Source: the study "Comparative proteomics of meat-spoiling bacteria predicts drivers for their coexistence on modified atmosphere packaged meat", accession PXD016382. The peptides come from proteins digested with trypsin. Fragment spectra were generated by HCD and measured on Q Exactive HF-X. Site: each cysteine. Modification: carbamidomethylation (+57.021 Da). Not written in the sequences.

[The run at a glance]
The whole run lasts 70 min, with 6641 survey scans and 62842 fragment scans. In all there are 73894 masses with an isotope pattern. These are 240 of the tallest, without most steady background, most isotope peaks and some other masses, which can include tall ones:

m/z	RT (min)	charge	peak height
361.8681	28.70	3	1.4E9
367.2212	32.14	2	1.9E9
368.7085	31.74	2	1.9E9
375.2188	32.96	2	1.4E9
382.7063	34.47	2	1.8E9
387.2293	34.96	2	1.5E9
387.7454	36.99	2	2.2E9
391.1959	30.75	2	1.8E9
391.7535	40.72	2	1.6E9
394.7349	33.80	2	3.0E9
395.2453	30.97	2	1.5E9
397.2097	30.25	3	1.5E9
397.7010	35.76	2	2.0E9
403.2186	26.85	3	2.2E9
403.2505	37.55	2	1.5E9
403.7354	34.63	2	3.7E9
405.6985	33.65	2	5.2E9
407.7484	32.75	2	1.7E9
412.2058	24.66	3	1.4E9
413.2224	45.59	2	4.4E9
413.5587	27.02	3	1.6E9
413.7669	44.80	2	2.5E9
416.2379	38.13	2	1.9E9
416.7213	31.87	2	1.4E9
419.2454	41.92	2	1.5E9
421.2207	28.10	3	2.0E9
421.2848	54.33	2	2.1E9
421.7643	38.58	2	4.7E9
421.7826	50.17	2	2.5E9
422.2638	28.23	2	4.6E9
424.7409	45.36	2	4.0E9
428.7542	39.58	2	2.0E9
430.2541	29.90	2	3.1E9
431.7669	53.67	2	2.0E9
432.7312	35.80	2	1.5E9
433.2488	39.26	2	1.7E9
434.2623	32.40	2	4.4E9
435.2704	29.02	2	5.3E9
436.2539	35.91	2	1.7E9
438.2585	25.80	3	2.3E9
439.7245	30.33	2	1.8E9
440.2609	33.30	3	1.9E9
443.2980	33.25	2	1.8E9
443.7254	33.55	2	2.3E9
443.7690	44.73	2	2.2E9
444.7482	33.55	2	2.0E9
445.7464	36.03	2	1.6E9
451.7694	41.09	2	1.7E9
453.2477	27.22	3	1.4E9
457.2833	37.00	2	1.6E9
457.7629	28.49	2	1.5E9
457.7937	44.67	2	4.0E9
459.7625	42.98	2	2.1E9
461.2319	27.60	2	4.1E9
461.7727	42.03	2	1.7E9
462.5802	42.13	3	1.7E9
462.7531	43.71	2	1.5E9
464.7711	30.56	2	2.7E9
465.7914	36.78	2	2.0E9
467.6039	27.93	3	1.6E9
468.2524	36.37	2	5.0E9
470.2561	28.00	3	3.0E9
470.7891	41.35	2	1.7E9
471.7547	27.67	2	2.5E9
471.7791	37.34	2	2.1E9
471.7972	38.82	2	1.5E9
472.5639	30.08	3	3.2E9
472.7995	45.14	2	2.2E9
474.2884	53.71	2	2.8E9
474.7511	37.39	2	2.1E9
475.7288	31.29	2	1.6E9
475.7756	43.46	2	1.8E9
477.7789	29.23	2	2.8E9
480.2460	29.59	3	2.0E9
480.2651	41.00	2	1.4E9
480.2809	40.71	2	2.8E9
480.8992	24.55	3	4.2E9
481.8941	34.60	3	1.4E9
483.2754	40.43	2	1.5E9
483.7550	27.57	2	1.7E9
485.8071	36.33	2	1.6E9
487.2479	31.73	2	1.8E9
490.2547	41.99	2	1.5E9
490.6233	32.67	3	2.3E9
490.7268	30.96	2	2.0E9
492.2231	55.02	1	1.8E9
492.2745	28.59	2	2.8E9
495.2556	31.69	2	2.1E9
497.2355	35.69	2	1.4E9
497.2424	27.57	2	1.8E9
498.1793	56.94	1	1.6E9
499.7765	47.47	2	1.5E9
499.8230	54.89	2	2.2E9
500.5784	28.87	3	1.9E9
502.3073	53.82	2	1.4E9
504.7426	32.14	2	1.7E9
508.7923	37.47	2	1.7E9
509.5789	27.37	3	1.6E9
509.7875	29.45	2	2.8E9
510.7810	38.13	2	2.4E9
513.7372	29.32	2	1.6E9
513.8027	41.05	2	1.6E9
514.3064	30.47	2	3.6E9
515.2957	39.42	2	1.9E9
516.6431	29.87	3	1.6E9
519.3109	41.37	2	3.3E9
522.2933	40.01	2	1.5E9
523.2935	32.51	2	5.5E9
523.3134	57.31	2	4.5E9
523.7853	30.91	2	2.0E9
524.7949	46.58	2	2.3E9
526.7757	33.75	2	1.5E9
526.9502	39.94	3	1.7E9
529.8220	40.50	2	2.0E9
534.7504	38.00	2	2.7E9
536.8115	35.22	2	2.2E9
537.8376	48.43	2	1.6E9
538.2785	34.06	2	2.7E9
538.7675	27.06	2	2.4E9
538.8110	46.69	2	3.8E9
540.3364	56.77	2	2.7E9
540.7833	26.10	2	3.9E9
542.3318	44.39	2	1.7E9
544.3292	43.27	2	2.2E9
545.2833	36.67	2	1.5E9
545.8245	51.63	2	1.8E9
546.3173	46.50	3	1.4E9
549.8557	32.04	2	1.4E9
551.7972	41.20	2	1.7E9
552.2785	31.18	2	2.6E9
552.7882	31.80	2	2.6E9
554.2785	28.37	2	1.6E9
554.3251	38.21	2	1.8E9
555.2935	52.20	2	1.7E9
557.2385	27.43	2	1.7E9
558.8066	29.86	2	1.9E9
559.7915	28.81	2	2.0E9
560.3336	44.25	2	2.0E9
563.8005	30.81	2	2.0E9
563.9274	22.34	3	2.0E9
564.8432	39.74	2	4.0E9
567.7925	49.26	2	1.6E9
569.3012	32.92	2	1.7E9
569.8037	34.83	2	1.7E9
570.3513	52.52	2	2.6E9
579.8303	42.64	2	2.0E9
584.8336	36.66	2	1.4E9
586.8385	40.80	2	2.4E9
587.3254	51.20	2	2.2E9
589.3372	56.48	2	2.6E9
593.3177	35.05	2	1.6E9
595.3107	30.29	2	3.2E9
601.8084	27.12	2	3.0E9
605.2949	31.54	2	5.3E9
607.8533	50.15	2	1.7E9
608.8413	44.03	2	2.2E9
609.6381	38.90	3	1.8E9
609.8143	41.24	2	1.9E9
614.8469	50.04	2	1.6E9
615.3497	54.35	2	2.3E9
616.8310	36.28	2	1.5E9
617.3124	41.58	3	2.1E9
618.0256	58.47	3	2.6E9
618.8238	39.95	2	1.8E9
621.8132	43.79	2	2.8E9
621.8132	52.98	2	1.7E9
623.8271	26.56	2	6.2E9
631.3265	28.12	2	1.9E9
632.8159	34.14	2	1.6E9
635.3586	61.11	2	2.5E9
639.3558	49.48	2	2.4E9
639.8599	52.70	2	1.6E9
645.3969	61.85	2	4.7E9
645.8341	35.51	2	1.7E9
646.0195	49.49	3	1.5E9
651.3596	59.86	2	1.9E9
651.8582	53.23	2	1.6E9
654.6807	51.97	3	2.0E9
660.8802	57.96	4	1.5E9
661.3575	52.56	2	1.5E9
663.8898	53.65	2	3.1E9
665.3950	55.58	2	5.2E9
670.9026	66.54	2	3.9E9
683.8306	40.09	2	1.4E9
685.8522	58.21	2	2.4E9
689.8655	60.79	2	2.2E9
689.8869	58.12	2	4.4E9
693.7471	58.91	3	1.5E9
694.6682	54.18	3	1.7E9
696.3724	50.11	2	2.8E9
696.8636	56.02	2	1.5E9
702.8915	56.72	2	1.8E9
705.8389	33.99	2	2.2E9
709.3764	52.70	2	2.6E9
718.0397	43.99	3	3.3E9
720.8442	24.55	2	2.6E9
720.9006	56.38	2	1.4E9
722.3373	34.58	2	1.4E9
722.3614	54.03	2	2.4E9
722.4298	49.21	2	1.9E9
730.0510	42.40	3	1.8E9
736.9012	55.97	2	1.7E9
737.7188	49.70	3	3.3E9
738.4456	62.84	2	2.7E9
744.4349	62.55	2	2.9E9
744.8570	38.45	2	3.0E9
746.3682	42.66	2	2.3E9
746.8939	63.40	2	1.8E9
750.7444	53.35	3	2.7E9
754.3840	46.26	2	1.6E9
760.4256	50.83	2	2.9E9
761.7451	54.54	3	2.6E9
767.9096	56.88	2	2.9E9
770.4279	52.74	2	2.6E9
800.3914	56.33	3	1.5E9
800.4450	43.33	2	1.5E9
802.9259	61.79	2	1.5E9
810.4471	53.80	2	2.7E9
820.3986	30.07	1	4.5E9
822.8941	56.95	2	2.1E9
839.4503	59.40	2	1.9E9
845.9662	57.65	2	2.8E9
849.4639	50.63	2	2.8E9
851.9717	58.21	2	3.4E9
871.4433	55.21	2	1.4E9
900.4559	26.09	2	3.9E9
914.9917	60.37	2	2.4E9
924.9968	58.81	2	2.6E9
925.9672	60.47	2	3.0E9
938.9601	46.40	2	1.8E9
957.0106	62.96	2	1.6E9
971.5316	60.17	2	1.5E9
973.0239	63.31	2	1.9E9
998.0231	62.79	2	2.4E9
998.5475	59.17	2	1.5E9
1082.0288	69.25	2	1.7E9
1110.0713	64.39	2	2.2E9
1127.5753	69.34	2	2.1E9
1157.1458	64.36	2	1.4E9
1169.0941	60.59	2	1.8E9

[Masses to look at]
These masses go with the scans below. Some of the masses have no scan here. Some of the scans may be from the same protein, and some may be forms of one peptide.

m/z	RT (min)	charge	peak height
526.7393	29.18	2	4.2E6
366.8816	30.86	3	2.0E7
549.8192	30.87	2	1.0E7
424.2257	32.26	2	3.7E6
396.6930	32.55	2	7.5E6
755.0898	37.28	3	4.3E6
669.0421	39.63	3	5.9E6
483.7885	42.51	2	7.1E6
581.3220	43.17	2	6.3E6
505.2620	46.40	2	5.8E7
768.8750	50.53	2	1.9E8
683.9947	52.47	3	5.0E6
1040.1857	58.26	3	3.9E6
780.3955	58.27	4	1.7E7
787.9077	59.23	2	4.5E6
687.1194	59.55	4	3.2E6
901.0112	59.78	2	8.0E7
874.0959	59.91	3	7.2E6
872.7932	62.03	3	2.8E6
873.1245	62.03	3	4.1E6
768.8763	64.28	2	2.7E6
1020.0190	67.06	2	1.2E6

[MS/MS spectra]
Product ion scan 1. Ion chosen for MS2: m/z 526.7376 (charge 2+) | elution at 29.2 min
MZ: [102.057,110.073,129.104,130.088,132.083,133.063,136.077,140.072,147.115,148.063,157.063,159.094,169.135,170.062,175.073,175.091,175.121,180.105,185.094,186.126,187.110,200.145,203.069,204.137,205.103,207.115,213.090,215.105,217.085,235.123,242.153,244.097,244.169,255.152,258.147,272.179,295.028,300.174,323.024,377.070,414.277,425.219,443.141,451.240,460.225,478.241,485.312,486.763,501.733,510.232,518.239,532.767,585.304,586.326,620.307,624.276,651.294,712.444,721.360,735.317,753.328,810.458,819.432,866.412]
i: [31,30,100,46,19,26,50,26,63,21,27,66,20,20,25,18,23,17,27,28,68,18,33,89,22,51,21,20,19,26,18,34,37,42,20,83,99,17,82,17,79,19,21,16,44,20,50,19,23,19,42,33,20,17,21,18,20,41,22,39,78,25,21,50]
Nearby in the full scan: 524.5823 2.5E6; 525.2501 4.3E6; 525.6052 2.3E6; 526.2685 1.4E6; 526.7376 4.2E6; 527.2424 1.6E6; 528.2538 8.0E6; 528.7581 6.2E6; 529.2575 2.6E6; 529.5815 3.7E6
Proposed peptide: SDETN[Deamidated]NFPK
Est. probability: 0.45
Alternatives: SDETNN[Deamidated]FPK, 0.35
Fragment assignments, taking the likeliest candidate: 102.057 (immonium E), 129.104 (y1-H2O), 130.088 (y1-NH3), 147.115 (y1), 175.073 (a2), 203.069 (b2), 244.169 (y2), 620.307 (y5), 721.360 (y6)

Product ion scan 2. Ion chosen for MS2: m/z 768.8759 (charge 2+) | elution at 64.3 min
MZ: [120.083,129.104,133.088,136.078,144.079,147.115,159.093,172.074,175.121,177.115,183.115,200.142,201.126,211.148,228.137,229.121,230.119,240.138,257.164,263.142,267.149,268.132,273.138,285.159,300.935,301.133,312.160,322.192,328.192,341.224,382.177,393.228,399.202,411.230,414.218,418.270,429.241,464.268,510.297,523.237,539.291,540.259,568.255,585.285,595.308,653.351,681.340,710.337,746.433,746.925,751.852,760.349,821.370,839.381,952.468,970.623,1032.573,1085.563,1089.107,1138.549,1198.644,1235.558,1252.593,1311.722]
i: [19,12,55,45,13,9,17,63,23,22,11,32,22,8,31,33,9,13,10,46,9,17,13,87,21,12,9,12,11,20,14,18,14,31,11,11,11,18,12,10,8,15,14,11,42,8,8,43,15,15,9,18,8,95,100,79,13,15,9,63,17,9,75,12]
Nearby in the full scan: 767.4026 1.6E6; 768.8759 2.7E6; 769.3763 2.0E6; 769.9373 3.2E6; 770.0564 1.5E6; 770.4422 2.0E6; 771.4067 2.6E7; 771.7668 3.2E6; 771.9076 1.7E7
Proposed peptide: NGLNWLEDMAAFR
Est. probability: 0.99
Fragment assignments: 120.083 (immonium F), 144.079 (a2), 159.093 (immonium W), 172.074 (b2), 175.121 (y1), 200.142 (int. LN-CO), 228.137 (int. LN), 257.164 (a3), 267.149 (b3-H2O), 268.132 (b3-NH3), 273.138 (int. NW-CO), 285.159 (b3), 301.133 (int. NW), 322.192 (y2), 382.177 (b4-NH3), 393.228 (y3), 399.202 (b4), 414.218 (int. LNW), 464.268 (y4), 568.255 (b5-NH3), 585.285 (b5), 595.308 (y5), 681.340 (b6-NH3), 710.337 (y6), 821.370 (y7-H2O), 839.381 (y7), 952.468 (y8), 1138.549 (y9), 1235.558 (y10-NH3), 1252.593 (y10)

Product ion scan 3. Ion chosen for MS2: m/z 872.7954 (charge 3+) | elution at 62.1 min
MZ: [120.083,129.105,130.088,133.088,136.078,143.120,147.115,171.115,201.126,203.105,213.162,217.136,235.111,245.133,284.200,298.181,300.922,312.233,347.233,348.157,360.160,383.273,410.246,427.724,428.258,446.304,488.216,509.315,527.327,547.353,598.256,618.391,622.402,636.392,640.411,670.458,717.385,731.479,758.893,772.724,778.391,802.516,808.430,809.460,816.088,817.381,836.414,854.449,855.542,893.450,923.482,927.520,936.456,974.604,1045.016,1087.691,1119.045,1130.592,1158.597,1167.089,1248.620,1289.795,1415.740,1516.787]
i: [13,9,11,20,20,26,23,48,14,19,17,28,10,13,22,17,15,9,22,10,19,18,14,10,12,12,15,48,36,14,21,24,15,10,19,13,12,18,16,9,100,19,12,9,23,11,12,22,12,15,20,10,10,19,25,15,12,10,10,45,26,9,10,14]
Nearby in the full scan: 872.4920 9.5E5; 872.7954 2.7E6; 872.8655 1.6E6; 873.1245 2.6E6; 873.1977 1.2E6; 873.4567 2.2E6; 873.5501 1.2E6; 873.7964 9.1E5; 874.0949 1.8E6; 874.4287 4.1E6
Proposed peptide: GILPFDQTEVTGLDYLHEAEGAIK
Est. probability: 0.90
Fragment assignments: 120.083 (immonium F), 129.105 (y1-H2O), 130.088 (y1-NH3), 136.078 (immonium Y), 143.120 (a2), 147.115 (y1), 171.115 (b2), 284.200 (b3), 360.160 (int. PFD), 427.724 (y8^2), 717.385 (y7), 758.893 (y14^2), 778.391 (y21^3), 808.430 (y15^2), 816.088 (y22^3), 854.449 (y8), 923.482 (y17^2), 1045.016 (y19^2), 1130.592 (y10), 1167.089 (y21^2), 1415.740 (y13), 1516.787 (y14)

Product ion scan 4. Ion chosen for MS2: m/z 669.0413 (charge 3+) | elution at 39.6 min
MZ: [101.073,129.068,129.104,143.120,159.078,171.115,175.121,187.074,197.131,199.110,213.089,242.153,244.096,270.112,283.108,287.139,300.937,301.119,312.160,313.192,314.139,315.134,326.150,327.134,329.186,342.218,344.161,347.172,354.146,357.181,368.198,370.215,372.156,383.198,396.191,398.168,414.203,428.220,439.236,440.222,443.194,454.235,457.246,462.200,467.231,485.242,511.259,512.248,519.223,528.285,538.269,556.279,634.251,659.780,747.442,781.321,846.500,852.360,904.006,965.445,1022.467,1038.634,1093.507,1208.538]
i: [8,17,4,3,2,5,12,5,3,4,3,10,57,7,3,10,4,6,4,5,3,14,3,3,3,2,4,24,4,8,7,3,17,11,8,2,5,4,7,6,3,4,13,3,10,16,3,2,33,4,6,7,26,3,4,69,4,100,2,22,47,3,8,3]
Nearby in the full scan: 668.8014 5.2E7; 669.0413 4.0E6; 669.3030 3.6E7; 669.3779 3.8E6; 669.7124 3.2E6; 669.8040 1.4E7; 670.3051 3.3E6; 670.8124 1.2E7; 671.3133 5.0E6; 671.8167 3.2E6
Proposed peptide: TPDPTPTEKPTVVEPVAVK
Est. probability: 0.30
Fragment assignments: 129.104 (y1-H2O), 171.115 (a2), 199.110 (b2), 314.139 (b3), 747.442 (y14^2), 846.500 (y16^2), 904.006 (y17^2), 1038.634 (y10)

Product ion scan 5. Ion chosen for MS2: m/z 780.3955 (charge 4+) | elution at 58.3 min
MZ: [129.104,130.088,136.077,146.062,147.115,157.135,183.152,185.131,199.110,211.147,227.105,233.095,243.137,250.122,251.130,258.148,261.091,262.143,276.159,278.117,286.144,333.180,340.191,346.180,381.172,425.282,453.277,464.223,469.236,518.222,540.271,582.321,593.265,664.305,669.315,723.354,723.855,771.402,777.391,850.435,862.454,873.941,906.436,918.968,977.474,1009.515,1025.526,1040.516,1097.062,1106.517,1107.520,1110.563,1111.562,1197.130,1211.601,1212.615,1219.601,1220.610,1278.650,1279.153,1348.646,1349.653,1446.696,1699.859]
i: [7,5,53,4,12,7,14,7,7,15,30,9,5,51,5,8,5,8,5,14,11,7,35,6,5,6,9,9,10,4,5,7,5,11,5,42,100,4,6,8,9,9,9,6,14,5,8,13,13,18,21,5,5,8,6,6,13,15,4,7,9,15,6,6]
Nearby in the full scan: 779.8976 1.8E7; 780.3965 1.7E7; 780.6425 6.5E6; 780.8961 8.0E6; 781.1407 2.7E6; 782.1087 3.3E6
Proposed peptide: NYDGLYSIIGWHPTEAYLYTDKIEEK
Est. probability: 0.90
Fragment assignments: 129.104 (y1-H2O), 130.088 (y1-NH3), 136.077 (immonium Y), 147.115 (y1), 250.122 (a2), 258.148 (y2-H2O), 261.091 (b2-NH3), 276.159 (y2), 278.117 (b2), 286.144 (int. DGL), 381.172 (int. GWH), 850.435 (y14^2), 862.454 (y7), 918.968 (y15^2), 1025.526 (y8), 1040.516 (y17^2), 1097.062 (y18^2), 1197.130 (y20^2), 1278.650 (y21^2), 1279.153 (y21^2+i), 1699.859 (y14)
Another precursor seems to contribute: IPEIEAEIAEMADK, 2+, precursor 779.90. Ions: 211.147 (b2), 262.143 (y2), 333.180 (y3), 340.191 (b3), 453.277 (b4), 464.223 (y4), 582.321 (b5), 593.265 (y5), 664.305 (y6), 777.391 (y7), 906.436 (y8), 977.474 (y9), 1106.517 (y10), 1219.601 (y11), 1348.646 (y12)

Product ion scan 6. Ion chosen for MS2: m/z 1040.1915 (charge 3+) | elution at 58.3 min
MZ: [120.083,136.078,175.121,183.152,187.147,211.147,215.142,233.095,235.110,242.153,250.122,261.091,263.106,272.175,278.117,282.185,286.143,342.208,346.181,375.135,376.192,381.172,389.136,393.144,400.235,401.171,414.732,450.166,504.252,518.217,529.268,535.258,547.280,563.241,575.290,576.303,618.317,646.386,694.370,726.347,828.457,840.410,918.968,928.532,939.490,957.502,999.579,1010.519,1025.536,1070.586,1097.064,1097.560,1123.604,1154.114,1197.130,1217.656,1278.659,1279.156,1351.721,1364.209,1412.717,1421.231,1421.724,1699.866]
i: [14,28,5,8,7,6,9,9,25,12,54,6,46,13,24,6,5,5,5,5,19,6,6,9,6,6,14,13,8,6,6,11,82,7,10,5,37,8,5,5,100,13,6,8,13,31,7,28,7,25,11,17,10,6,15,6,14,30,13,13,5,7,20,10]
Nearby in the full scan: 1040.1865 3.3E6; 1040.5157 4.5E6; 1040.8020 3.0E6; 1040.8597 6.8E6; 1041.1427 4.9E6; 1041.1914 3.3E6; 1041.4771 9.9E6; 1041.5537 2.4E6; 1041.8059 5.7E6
Same neutral mass as scan 5, in a different charge state and at about the same time. Shared peaks include that scan's b2, y8, y14, y15^2, y18^2, y20^2 and y21^2.
Proposed peptide: NYDGLYSIIGWHPTEAYLYTDKIEEK
Est. probability: 0.90
Fragment assignments: 136.078 (immonium Y), 250.122 (a2), 261.091 (b2-NH3), 278.117 (b2), 286.143 (int. DGL), 375.135 (b3-H2O), 381.172 (int. GWH), 393.144 (b3), 450.166 (b4), 646.386 (y5), 918.968 (y15^2), 1025.536 (y8), 1097.064 (y18^2), 1097.560 (y18^2+i), 1197.130 (y20^2), 1278.659 (y21^2), 1279.156 (y21^2+i), 1412.717 (y24-NH3^2), 1421.231 (y24^2), 1421.724 (y24^2+i), 1699.866 (y14)
Another precursor seems to contribute: TIAENTVDLLGINYYQPR, 2+, precursor 1040.55. Ions: 175.121 (y1), 215.142 (b2), 272.175 (y2), 400.235 (y3), 529.268 (b5), 840.410 (y6), 957.502 (b9), 1010.519 (y8), 1070.586 (b10), 1123.604 (y9), 1351.721 (y11)

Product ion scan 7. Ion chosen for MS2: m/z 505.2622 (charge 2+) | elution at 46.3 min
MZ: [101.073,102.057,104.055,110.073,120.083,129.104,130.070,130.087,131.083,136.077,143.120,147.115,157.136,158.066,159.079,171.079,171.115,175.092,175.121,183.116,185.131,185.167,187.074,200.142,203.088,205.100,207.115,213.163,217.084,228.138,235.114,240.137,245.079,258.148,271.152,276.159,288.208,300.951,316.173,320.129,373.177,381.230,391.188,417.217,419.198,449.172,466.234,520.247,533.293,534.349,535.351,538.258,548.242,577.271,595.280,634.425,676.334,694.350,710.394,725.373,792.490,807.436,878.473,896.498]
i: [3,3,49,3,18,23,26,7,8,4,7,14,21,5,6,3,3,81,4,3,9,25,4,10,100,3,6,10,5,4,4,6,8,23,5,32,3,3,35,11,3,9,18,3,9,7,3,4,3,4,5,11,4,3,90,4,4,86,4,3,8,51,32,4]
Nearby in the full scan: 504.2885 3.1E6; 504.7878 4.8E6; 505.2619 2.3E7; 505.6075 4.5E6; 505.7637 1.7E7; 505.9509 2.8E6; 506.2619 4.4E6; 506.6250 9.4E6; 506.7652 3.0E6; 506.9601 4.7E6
Proposed peptide: MAIVGFDEK
Est. probability: 0.99
Fragment assignments: 102.057 (immonium E), 104.055 (immonium M), 120.083 (immonium F), 129.104 (y1-H2O), 130.087 (y1-NH3), 147.115 (y1), 157.136 (int. AI-CO), 175.092 (a2), 185.131 (int. AI), 185.167 (int. IV-CO), 203.088 (b2), 205.100 (int. GF), 213.163 (int. IV), 217.084 (int. DE-CO), 245.079 (int. DE), 258.148 (y2-H2O), 276.159 (y2), 316.173 (b3), 320.129 (int. GFD), 373.177 (y3-H2O), 391.188 (y3), 419.198 (int. VGFD), 449.172 (int. GFDE), 520.247 (y4-H2O), 538.258 (y4), 577.271 (y5-H2O), 595.280 (y5), 676.334 (y6-H2O), 694.350 (y6), 807.436 (y7), 878.473 (y8)

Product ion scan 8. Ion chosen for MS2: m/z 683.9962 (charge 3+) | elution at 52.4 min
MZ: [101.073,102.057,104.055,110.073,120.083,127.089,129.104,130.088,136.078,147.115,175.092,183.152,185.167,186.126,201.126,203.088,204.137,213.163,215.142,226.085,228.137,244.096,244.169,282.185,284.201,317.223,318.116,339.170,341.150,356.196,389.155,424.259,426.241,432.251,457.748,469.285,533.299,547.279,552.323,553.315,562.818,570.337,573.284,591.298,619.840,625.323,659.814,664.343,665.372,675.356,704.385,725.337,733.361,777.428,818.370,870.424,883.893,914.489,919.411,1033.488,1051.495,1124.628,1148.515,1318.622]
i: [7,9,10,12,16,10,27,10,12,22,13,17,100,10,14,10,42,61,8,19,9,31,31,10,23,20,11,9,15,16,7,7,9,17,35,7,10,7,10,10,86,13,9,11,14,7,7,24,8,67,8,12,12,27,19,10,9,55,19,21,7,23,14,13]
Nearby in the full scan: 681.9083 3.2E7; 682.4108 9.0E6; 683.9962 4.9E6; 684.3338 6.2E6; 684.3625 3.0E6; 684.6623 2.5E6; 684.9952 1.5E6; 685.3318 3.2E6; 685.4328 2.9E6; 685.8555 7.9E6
Proposed peptide: IVAMGEMGLDYHWDTSPK
Est. probability: 0.99
Fragment assignments: 102.057 (immonium E), 104.055 (immonium M), 110.073 (immonium H), 129.104 (y1-H2O), 130.088 (y1-NH3), 136.078 (immonium Y), 147.115 (y1), 185.167 (a2), 213.163 (b2), 244.169 (y2), 284.201 (b3), 318.116 (int. MGE), 389.155 (int. AMGE), 432.251 (y4), 547.279 (y5), 659.814 (y11^2), 725.337 (y12^2), 733.361 (y6), 818.370 (y14^2), 870.424 (y7), 883.893 (y15^2), 919.411 (y16^2), 1033.488 (y8), 1148.515 (y9), 1318.622 (y11)

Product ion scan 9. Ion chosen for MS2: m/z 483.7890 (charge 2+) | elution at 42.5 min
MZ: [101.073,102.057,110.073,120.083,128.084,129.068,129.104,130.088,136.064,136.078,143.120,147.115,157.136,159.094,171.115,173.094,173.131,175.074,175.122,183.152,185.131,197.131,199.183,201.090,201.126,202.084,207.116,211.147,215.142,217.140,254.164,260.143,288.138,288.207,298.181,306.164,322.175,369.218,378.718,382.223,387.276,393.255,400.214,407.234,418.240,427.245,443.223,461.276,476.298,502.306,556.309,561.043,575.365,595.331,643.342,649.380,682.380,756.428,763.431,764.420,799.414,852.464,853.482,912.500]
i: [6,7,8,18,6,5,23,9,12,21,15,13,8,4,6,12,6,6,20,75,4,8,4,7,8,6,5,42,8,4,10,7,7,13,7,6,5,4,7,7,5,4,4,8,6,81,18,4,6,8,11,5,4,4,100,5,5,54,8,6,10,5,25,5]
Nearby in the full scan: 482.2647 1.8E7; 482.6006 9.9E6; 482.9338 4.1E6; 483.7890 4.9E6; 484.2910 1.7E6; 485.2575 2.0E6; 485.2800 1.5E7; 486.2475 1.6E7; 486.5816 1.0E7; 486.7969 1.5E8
Proposed peptide: LPISIHMR
Est. probability: 0.99
Fragment assignments: 110.073 (immonium H), 173.131 (int. IS-CO), 175.122 (y1), 183.152 (a2), 201.126 (int. IS), 211.147 (b2), 298.181 (int. PIS), 306.164 (y2), 322.175 (y5^2), 378.718 (y6^2), 393.255 (b4-H2O), 418.240 (y7-H2O^2), 427.245 (y7^2), 443.223 (y3), 556.309 (y4), 643.342 (y5), 756.428 (y6), 853.482 (y7)

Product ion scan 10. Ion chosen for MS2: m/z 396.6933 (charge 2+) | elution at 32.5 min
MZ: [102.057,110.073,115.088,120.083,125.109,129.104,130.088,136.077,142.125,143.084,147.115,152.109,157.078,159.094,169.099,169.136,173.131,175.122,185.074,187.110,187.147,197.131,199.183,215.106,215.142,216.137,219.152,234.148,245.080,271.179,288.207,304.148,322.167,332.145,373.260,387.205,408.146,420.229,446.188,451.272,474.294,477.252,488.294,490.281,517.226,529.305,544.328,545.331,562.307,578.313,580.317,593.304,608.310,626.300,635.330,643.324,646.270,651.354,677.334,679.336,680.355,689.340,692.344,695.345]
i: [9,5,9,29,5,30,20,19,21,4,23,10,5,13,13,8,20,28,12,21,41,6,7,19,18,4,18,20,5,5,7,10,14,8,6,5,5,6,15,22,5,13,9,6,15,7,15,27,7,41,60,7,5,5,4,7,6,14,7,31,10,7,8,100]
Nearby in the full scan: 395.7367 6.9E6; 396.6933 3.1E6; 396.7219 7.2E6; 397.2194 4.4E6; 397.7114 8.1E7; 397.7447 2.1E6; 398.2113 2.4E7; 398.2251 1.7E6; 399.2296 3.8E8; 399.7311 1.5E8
Proposed peptide: TTENAEK
Est. probability: 0.20
Alternatives: TETEGQK, 0.10
Fragment assignments, taking the likeliest candidate: 102.057 (immonium E), 129.104 (y1-H2O), 130.088 (y1-NH3), 147.115 (y1), 304.148 (a3), 332.145 (b3), 446.188 (b4), 517.226 (b5), 646.270 (b6)

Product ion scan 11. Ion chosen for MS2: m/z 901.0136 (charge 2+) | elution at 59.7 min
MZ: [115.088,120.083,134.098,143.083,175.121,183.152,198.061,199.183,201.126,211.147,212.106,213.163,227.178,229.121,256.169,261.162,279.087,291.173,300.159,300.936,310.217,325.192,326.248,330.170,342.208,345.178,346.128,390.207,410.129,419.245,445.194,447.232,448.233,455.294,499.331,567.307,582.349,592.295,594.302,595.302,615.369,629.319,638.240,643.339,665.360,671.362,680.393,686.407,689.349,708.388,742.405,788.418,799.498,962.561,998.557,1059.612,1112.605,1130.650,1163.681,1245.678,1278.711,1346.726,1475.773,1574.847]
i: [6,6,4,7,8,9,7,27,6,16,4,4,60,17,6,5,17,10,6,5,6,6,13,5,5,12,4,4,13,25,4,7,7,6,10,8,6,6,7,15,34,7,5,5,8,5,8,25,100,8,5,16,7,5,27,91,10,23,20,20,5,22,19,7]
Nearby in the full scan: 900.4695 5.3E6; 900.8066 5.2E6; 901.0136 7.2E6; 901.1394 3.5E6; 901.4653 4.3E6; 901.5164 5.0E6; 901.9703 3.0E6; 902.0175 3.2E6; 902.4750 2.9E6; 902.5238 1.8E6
Proposed peptide: LLVETDAPYLAPVPFR
Est. probability: 0.99
Fragment assignments: 120.083 (immonium F), 175.121 (y1), 199.183 (a2), 201.126 (int. VE-CO), 213.163 (int. LV), 227.178 (b2), 229.121 (int. VE), 326.248 (b3), 330.170 (int. VET), 342.208 (int. LVE), 346.128 (int. ETD), 419.245 (y3), 455.294 (b4), 615.369 (y5), 665.360 (y12-NH3^2), 686.407 (y6), 742.405 (b7), 799.498 (y7), 962.561 (y8), 1059.612 (y9), 1130.650 (y10), 1245.678 (y11), 1346.726 (y12), 1475.773 (y13), 1574.847 (y14)

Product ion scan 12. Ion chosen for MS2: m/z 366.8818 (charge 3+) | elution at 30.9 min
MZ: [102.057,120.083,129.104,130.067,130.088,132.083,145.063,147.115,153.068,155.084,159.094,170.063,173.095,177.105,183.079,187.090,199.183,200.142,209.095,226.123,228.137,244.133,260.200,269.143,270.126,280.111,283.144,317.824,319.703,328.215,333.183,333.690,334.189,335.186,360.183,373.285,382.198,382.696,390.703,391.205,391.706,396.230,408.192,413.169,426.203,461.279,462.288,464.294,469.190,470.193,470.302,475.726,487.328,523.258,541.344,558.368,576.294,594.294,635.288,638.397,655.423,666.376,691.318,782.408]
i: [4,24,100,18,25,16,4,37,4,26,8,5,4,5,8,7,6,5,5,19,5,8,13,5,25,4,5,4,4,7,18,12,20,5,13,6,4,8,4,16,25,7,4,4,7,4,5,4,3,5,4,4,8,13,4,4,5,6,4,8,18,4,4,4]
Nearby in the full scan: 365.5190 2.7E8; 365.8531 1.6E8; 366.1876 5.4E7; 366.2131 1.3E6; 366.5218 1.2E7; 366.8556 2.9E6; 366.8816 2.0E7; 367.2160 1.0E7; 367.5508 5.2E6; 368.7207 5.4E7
Proposed peptide: EADKPANLIK
Est. probability: 0.99
Fragment assignments: 102.057 (a1), 129.104 (y1-H2O), 130.088 (y1-NH3), 147.115 (y1), 173.095 (a2), 183.079 (b2-H2O), 260.200 (y2), 283.144 (int. PAN), 319.703 (y6-NH3^2), 328.215 (y6^2), 373.285 (y3), 396.230 (int. PANL), 426.203 (b4-H2O), 470.302 (y4-NH3), 487.328 (y4), 523.258 (b5-H2O), 541.344 (y5-NH3), 558.368 (y5), 594.294 (b6-H2O), 638.397 (y6-NH3), 655.423 (y6)

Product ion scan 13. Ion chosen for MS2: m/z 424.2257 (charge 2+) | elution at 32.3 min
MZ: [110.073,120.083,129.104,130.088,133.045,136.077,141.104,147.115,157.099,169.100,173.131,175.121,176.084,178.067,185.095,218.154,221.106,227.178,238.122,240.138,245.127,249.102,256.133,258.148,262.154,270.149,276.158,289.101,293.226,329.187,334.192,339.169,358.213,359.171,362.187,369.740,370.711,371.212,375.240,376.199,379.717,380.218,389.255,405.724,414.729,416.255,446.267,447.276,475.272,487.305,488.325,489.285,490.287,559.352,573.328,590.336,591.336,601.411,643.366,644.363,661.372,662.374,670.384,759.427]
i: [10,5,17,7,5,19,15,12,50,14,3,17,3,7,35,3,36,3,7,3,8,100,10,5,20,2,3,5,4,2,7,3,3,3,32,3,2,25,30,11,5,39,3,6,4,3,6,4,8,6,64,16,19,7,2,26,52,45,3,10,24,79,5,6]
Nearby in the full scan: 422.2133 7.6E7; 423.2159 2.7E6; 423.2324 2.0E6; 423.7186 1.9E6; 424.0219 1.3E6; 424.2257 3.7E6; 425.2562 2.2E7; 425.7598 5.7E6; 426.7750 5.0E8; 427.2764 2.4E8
Proposed peptide: CQLGLEK
Est. probability: 0.90
Fragment assignments: 129.104 (y1-H2O), 130.088 (y1-NH3), 133.045 (a1), 147.115 (y1), 258.148 (y2-H2O), 276.158 (y2), 289.101 (b2), 446.267 (y4), 559.352 (y5), 670.384 (y6-NH3)

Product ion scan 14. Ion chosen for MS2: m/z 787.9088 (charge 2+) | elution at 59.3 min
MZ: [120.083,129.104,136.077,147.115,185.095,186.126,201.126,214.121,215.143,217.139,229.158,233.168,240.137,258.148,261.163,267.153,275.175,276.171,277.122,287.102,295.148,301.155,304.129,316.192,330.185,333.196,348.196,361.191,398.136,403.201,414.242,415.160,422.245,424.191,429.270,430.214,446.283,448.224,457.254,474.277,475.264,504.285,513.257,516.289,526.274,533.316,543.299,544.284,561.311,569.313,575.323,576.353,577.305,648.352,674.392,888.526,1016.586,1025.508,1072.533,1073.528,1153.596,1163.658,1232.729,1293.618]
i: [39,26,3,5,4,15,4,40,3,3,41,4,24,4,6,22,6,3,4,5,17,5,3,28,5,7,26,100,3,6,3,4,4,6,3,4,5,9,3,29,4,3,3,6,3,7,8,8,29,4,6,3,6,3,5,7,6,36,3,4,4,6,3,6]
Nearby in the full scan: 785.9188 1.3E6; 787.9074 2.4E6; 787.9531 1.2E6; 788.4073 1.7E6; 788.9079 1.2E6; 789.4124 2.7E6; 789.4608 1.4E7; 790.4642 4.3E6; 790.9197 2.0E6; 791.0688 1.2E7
Proposed peptide: not identified

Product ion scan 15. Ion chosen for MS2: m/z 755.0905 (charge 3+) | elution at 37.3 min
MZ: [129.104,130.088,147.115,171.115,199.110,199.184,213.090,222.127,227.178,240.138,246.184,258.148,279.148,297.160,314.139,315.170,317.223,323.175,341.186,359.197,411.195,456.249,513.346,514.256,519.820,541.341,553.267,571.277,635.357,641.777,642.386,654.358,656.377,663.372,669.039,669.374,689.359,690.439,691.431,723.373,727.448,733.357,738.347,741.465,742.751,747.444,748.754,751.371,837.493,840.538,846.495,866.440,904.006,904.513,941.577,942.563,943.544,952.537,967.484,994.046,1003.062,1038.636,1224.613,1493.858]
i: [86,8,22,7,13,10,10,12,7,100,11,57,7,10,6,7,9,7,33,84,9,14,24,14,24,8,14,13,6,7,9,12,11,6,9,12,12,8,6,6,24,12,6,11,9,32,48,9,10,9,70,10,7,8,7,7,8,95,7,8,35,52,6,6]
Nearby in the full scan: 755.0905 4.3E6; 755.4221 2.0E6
Proposed peptide: EKTPDPTPTEKPTVVEPVAVK via the M+1 peak
Est. probability: 0.99
Fragment assignments: 129.104 (y1-H2O), 130.088 (y1-NH3), 147.115 (y1), 171.115 (int. VA), 199.110 (int. TP), 213.090 (int. PD), 240.138 (b2-H2O), 246.184 (y2), 258.148 (b2), 314.139 (int. TPD), 317.223 (y3), 341.186 (b3-H2O), 359.197 (b3), 411.195 (int. TPDP), 456.249 (b4), 513.346 (y5), 519.820 (y10^2), 553.267 (b5-H2O), 571.277 (b5), 635.357 (y18^3), 642.386 (y6), 654.358 (int. PTPTEK), 669.039 (y19^3), 669.374 (y19^3+i), 741.465 (y7), 747.444 (y14^2), 748.754 (prec-H2O^3), 751.371 (b7-H2O), 837.493 (y16-H2O^2), 840.538 (y8), 846.495 (y16^2), 866.440 (b8), 904.006 (y17^2), 904.513 (y17^2+i), 941.577 (y9), 943.544 (y18-H2O^2), 952.537 (y18^2), 967.484 (b9), 994.046 (y19-H2O^2), 1003.062 (y19^2), 1038.636 (y10), 1224.613 (b11), 1493.858 (y14)

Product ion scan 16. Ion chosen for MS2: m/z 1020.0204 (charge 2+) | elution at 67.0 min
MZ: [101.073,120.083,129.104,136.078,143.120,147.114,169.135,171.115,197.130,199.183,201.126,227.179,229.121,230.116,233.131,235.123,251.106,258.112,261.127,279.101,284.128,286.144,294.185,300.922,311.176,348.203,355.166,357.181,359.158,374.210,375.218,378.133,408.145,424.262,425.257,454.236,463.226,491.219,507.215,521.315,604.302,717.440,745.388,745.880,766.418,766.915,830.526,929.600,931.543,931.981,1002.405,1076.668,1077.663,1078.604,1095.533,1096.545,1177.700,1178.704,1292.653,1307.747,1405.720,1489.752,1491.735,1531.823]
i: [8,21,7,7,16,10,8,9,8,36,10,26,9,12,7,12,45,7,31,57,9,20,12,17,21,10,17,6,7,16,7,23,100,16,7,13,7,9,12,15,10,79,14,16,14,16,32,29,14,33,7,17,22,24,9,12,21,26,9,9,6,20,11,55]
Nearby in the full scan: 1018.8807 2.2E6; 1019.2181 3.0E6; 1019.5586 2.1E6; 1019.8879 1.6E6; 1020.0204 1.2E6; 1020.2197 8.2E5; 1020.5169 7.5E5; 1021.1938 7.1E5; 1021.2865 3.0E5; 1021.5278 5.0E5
Proposed peptide: DYEVPADAVFSIQDLIDK via the M+1 peak
Est. probability: 0.70
Fragment assignments: 101.073 (immonium Q), 120.083 (immonium F), 129.104 (y1-H2O), 136.078 (immonium Y), 147.114 (y1), 251.106 (a2), 258.112 (int. ADA), 279.101 (b2), 284.128 (int. PAD), 286.144 (int. DAV), 355.166 (int. PADA), 357.181 (int. IQD), 408.145 (b3), 454.236 (int. PADAV), 507.215 (b4), 766.418 (y14^2), 766.915 (y14^2+i), 1531.823 (y14)

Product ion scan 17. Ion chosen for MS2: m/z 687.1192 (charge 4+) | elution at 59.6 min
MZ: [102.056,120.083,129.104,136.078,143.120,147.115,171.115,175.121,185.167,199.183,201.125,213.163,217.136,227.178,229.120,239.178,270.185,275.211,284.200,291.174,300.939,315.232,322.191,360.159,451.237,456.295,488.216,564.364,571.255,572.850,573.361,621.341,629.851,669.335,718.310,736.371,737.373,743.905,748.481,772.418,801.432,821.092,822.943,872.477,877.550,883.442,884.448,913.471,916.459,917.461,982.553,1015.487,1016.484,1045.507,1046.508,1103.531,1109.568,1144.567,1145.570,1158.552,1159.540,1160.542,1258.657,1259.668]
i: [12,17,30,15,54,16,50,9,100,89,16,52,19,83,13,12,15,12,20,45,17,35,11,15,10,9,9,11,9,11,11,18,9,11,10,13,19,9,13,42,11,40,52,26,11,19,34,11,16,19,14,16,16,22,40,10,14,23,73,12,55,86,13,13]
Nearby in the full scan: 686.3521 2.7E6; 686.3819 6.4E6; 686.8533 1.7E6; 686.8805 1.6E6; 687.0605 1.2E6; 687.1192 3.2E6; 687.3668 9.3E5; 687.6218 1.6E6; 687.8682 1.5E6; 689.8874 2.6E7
Proposed peptide: GILPFDQTEVTGLDYLHEAEGAIKK via the M+1 peak
Est. probability: 0.90
Fragment assignments: 102.056 (immonium E), 120.083 (immonium F), 129.104 (y1-H2O), 136.078 (immonium Y), 143.120 (a2), 147.115 (y1), 171.115 (b2), 275.211 (y2), 284.200 (b3), 360.159 (int. PFD), 451.237 (int. LHEA), 488.216 (int. PFDQ), 621.341 (y11-NH3^2), 629.851 (y11^2), 718.310 (int. PFDQTE), 743.905 (y13^2), 772.418 (y14^2), 821.092 (y22^3), 822.943 (y15^2), 872.477 (y16^2)

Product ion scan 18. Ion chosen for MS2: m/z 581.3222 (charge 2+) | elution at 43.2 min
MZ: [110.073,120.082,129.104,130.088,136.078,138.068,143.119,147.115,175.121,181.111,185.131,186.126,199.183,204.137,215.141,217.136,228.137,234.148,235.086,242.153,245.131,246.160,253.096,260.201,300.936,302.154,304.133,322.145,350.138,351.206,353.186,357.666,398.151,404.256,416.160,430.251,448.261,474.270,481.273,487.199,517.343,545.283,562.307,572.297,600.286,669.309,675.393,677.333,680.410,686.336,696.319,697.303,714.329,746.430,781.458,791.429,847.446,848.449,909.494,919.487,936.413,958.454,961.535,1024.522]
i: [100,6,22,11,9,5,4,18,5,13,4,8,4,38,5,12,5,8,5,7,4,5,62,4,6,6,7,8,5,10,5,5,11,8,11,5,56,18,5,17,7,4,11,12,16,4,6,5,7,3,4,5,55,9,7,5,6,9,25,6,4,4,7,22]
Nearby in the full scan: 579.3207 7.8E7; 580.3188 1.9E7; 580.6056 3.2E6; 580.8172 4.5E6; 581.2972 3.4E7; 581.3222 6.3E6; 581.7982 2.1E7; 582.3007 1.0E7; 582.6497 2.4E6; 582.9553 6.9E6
Proposed peptide: unidentified

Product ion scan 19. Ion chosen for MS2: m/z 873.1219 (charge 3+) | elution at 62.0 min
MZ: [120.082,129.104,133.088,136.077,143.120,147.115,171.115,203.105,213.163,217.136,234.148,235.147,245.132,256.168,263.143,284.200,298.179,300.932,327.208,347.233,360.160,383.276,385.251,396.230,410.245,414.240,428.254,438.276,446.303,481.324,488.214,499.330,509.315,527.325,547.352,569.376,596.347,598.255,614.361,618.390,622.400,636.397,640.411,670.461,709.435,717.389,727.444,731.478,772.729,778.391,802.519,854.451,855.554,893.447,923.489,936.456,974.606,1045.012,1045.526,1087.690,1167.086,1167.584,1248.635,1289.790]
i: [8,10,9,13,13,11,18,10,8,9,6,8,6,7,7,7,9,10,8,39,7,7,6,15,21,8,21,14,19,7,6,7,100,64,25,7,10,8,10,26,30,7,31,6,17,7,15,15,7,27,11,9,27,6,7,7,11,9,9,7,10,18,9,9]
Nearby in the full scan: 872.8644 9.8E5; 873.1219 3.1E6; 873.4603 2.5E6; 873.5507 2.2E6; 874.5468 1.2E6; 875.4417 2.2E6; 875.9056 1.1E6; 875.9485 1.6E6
Proposed peptide: GILPFDQTEVTGLDYLHEAEGAIK via the M+1 peak
Est. probability: 0.85
Fragment assignments: 120.082 (immonium F), 129.104 (y1-H2O), 136.077 (immonium Y), 143.120 (a2), 147.115 (y1), 171.115 (b2), 284.200 (b3), 717.389 (y7), 778.391 (y21^3), 854.451 (y8), 1167.086 (y21^2), 1167.584 (y21^2+i)

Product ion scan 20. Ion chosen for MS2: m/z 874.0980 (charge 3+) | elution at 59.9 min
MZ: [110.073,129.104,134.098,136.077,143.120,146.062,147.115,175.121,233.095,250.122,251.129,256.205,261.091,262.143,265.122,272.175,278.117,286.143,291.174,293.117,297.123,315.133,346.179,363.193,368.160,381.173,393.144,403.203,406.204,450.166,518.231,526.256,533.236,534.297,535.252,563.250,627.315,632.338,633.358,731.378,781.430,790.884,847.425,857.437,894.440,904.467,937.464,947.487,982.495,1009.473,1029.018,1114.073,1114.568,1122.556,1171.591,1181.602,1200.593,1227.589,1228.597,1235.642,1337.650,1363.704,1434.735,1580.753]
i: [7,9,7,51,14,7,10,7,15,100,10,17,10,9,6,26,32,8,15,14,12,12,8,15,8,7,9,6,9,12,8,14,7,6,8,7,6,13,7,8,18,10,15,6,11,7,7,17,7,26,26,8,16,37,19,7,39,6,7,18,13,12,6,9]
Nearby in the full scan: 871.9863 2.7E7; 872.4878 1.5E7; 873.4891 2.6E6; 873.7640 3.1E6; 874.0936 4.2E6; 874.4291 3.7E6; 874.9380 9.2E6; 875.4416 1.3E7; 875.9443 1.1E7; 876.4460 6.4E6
Proposed peptide: NYDGLYSIIGWHPTEAYLYTDK via the M+1 peak
Est. probability: 0.99
Fragment assignments: 110.073 (immonium H), 129.104 (y1-H2O), 136.077 (immonium Y), 147.115 (y1), 250.122 (a2), 261.091 (b2-NH3), 262.143 (y2), 265.122 (int. YT), 278.117 (b2), 286.143 (int. DGL), 363.193 (y3), 381.173 (int. GWH), 393.144 (b3), 450.166 (b4), 526.256 (y4), 563.250 (b5), 790.884 (y13^2), 847.425 (y14^2), 947.487 (y16^2), 1029.018 (y17^2), 1114.073 (y19^2), 1114.568 (y19^2+i), 1171.591 (y20^2), 1200.593 (y10), 1337.650 (y11), 1580.753 (y13)

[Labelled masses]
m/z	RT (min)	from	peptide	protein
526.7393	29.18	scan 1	SDETN[Deamidated]NFPK (only a guess)	Cell wall protein (A0AAW9K657), if the peptide is right
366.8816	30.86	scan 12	EADKPANLIK	Cell wall protein (A0AAW9K657)
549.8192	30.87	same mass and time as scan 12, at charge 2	EADKPANLIK	Cell wall protein (A0AAW9K657)
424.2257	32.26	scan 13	CQLGLEK	Aminotransferase class I/II-fold pyridoxal phosphate-dependent enzyme (A0AAW9JVS3)
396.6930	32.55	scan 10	TTENAEK (only a guess)	TatD family hydrolase (A0AAW9K7R4), if the peptide is right
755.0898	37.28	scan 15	EKTPDPTPTEKPTVVEPVAVK via the M+1 peak	Cell wall protein (A0AAW9K657)
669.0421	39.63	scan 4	TPDPTPTEKPTVVEPVAVK (only a guess)	Cell wall protein (A0AAW9K657), if the peptide is right
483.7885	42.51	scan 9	LPISIHMR	TatD family hydrolase (A0AAW9K7R4)
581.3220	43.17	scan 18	no label	-
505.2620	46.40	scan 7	MAIVGFDEK	TatD family hydrolase (A0AAW9K7R4)
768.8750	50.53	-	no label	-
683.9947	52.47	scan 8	IVAMGEMGLDYHWDTSPK	TatD family hydrolase (A0AAW9K7R4)
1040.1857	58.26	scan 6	NYDGLYSIIGWHPTEAYLYTDKIEEK	TatD family hydrolase (A0AAW9K7R4)
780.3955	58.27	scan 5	NYDGLYSIIGWHPTEAYLYTDKIEEK	TatD family hydrolase (A0AAW9K7R4)
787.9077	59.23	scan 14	no label	-
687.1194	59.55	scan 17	GILPFDQTEVTGLDYLHEAEGAIKK via the M+1 peak	Aminotransferase class I/II-fold pyridoxal phosphate-dependent enzyme (A0AAW9JVS3)
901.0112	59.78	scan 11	LLVETDAPYLAPVPFR	TatD family hydrolase (A0AAW9K7R4)
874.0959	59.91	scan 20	NYDGLYSIIGWHPTEAYLYTDK via the M+1 peak	TatD family hydrolase (A0AAW9K7R4)
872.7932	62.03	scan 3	GILPFDQTEVTGLDYLHEAEGAIK	Aminotransferase class I/II-fold pyridoxal phosphate-dependent enzyme (A0AAW9JVS3)
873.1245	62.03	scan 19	GILPFDQTEVTGLDYLHEAEGAIK via the M+1 peak	Aminotransferase class I/II-fold pyridoxal phosphate-dependent enzyme (A0AAW9JVS3)
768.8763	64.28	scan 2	NGLNWLEDMAAFR	Aminotransferase class I/II-fold pyridoxal phosphate-dependent enzyme (A0AAW9JVS3)
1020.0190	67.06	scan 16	DYEVPADAVFSIQDLIDK via the M+1 peak (uncertain)	Cell wall protein (A0AAW9K657), if the peptide is right

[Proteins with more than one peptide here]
- Scans 2, 3, 13, 17 and 19: 4 peptides of Aminotransferase class I/II-fold pyridoxal phosphate-dependent enzyme (RAK27_12060, A0AAW9JVS3). These scans cover residues 36-73 and 376-382 of its 481 residues.
- Scans 5, 6, 7, 8, 9, 11 and 20: 6 peptides of TatD family hydrolase (RAK27_11520, A0AAW9K7R4). These scans cover residues 33-41, 52-77, 87-104, 123-130 and 198-213 of its 255 residues. Scan 10 may belong here too.
- Scans 12 and 15: 2 peptides of Cell wall protein (RAK27_04000, A0AAW9K657). These scans cover residues 372-402 of its 459 residues. Scans 1, 4 and 16 may belong here too.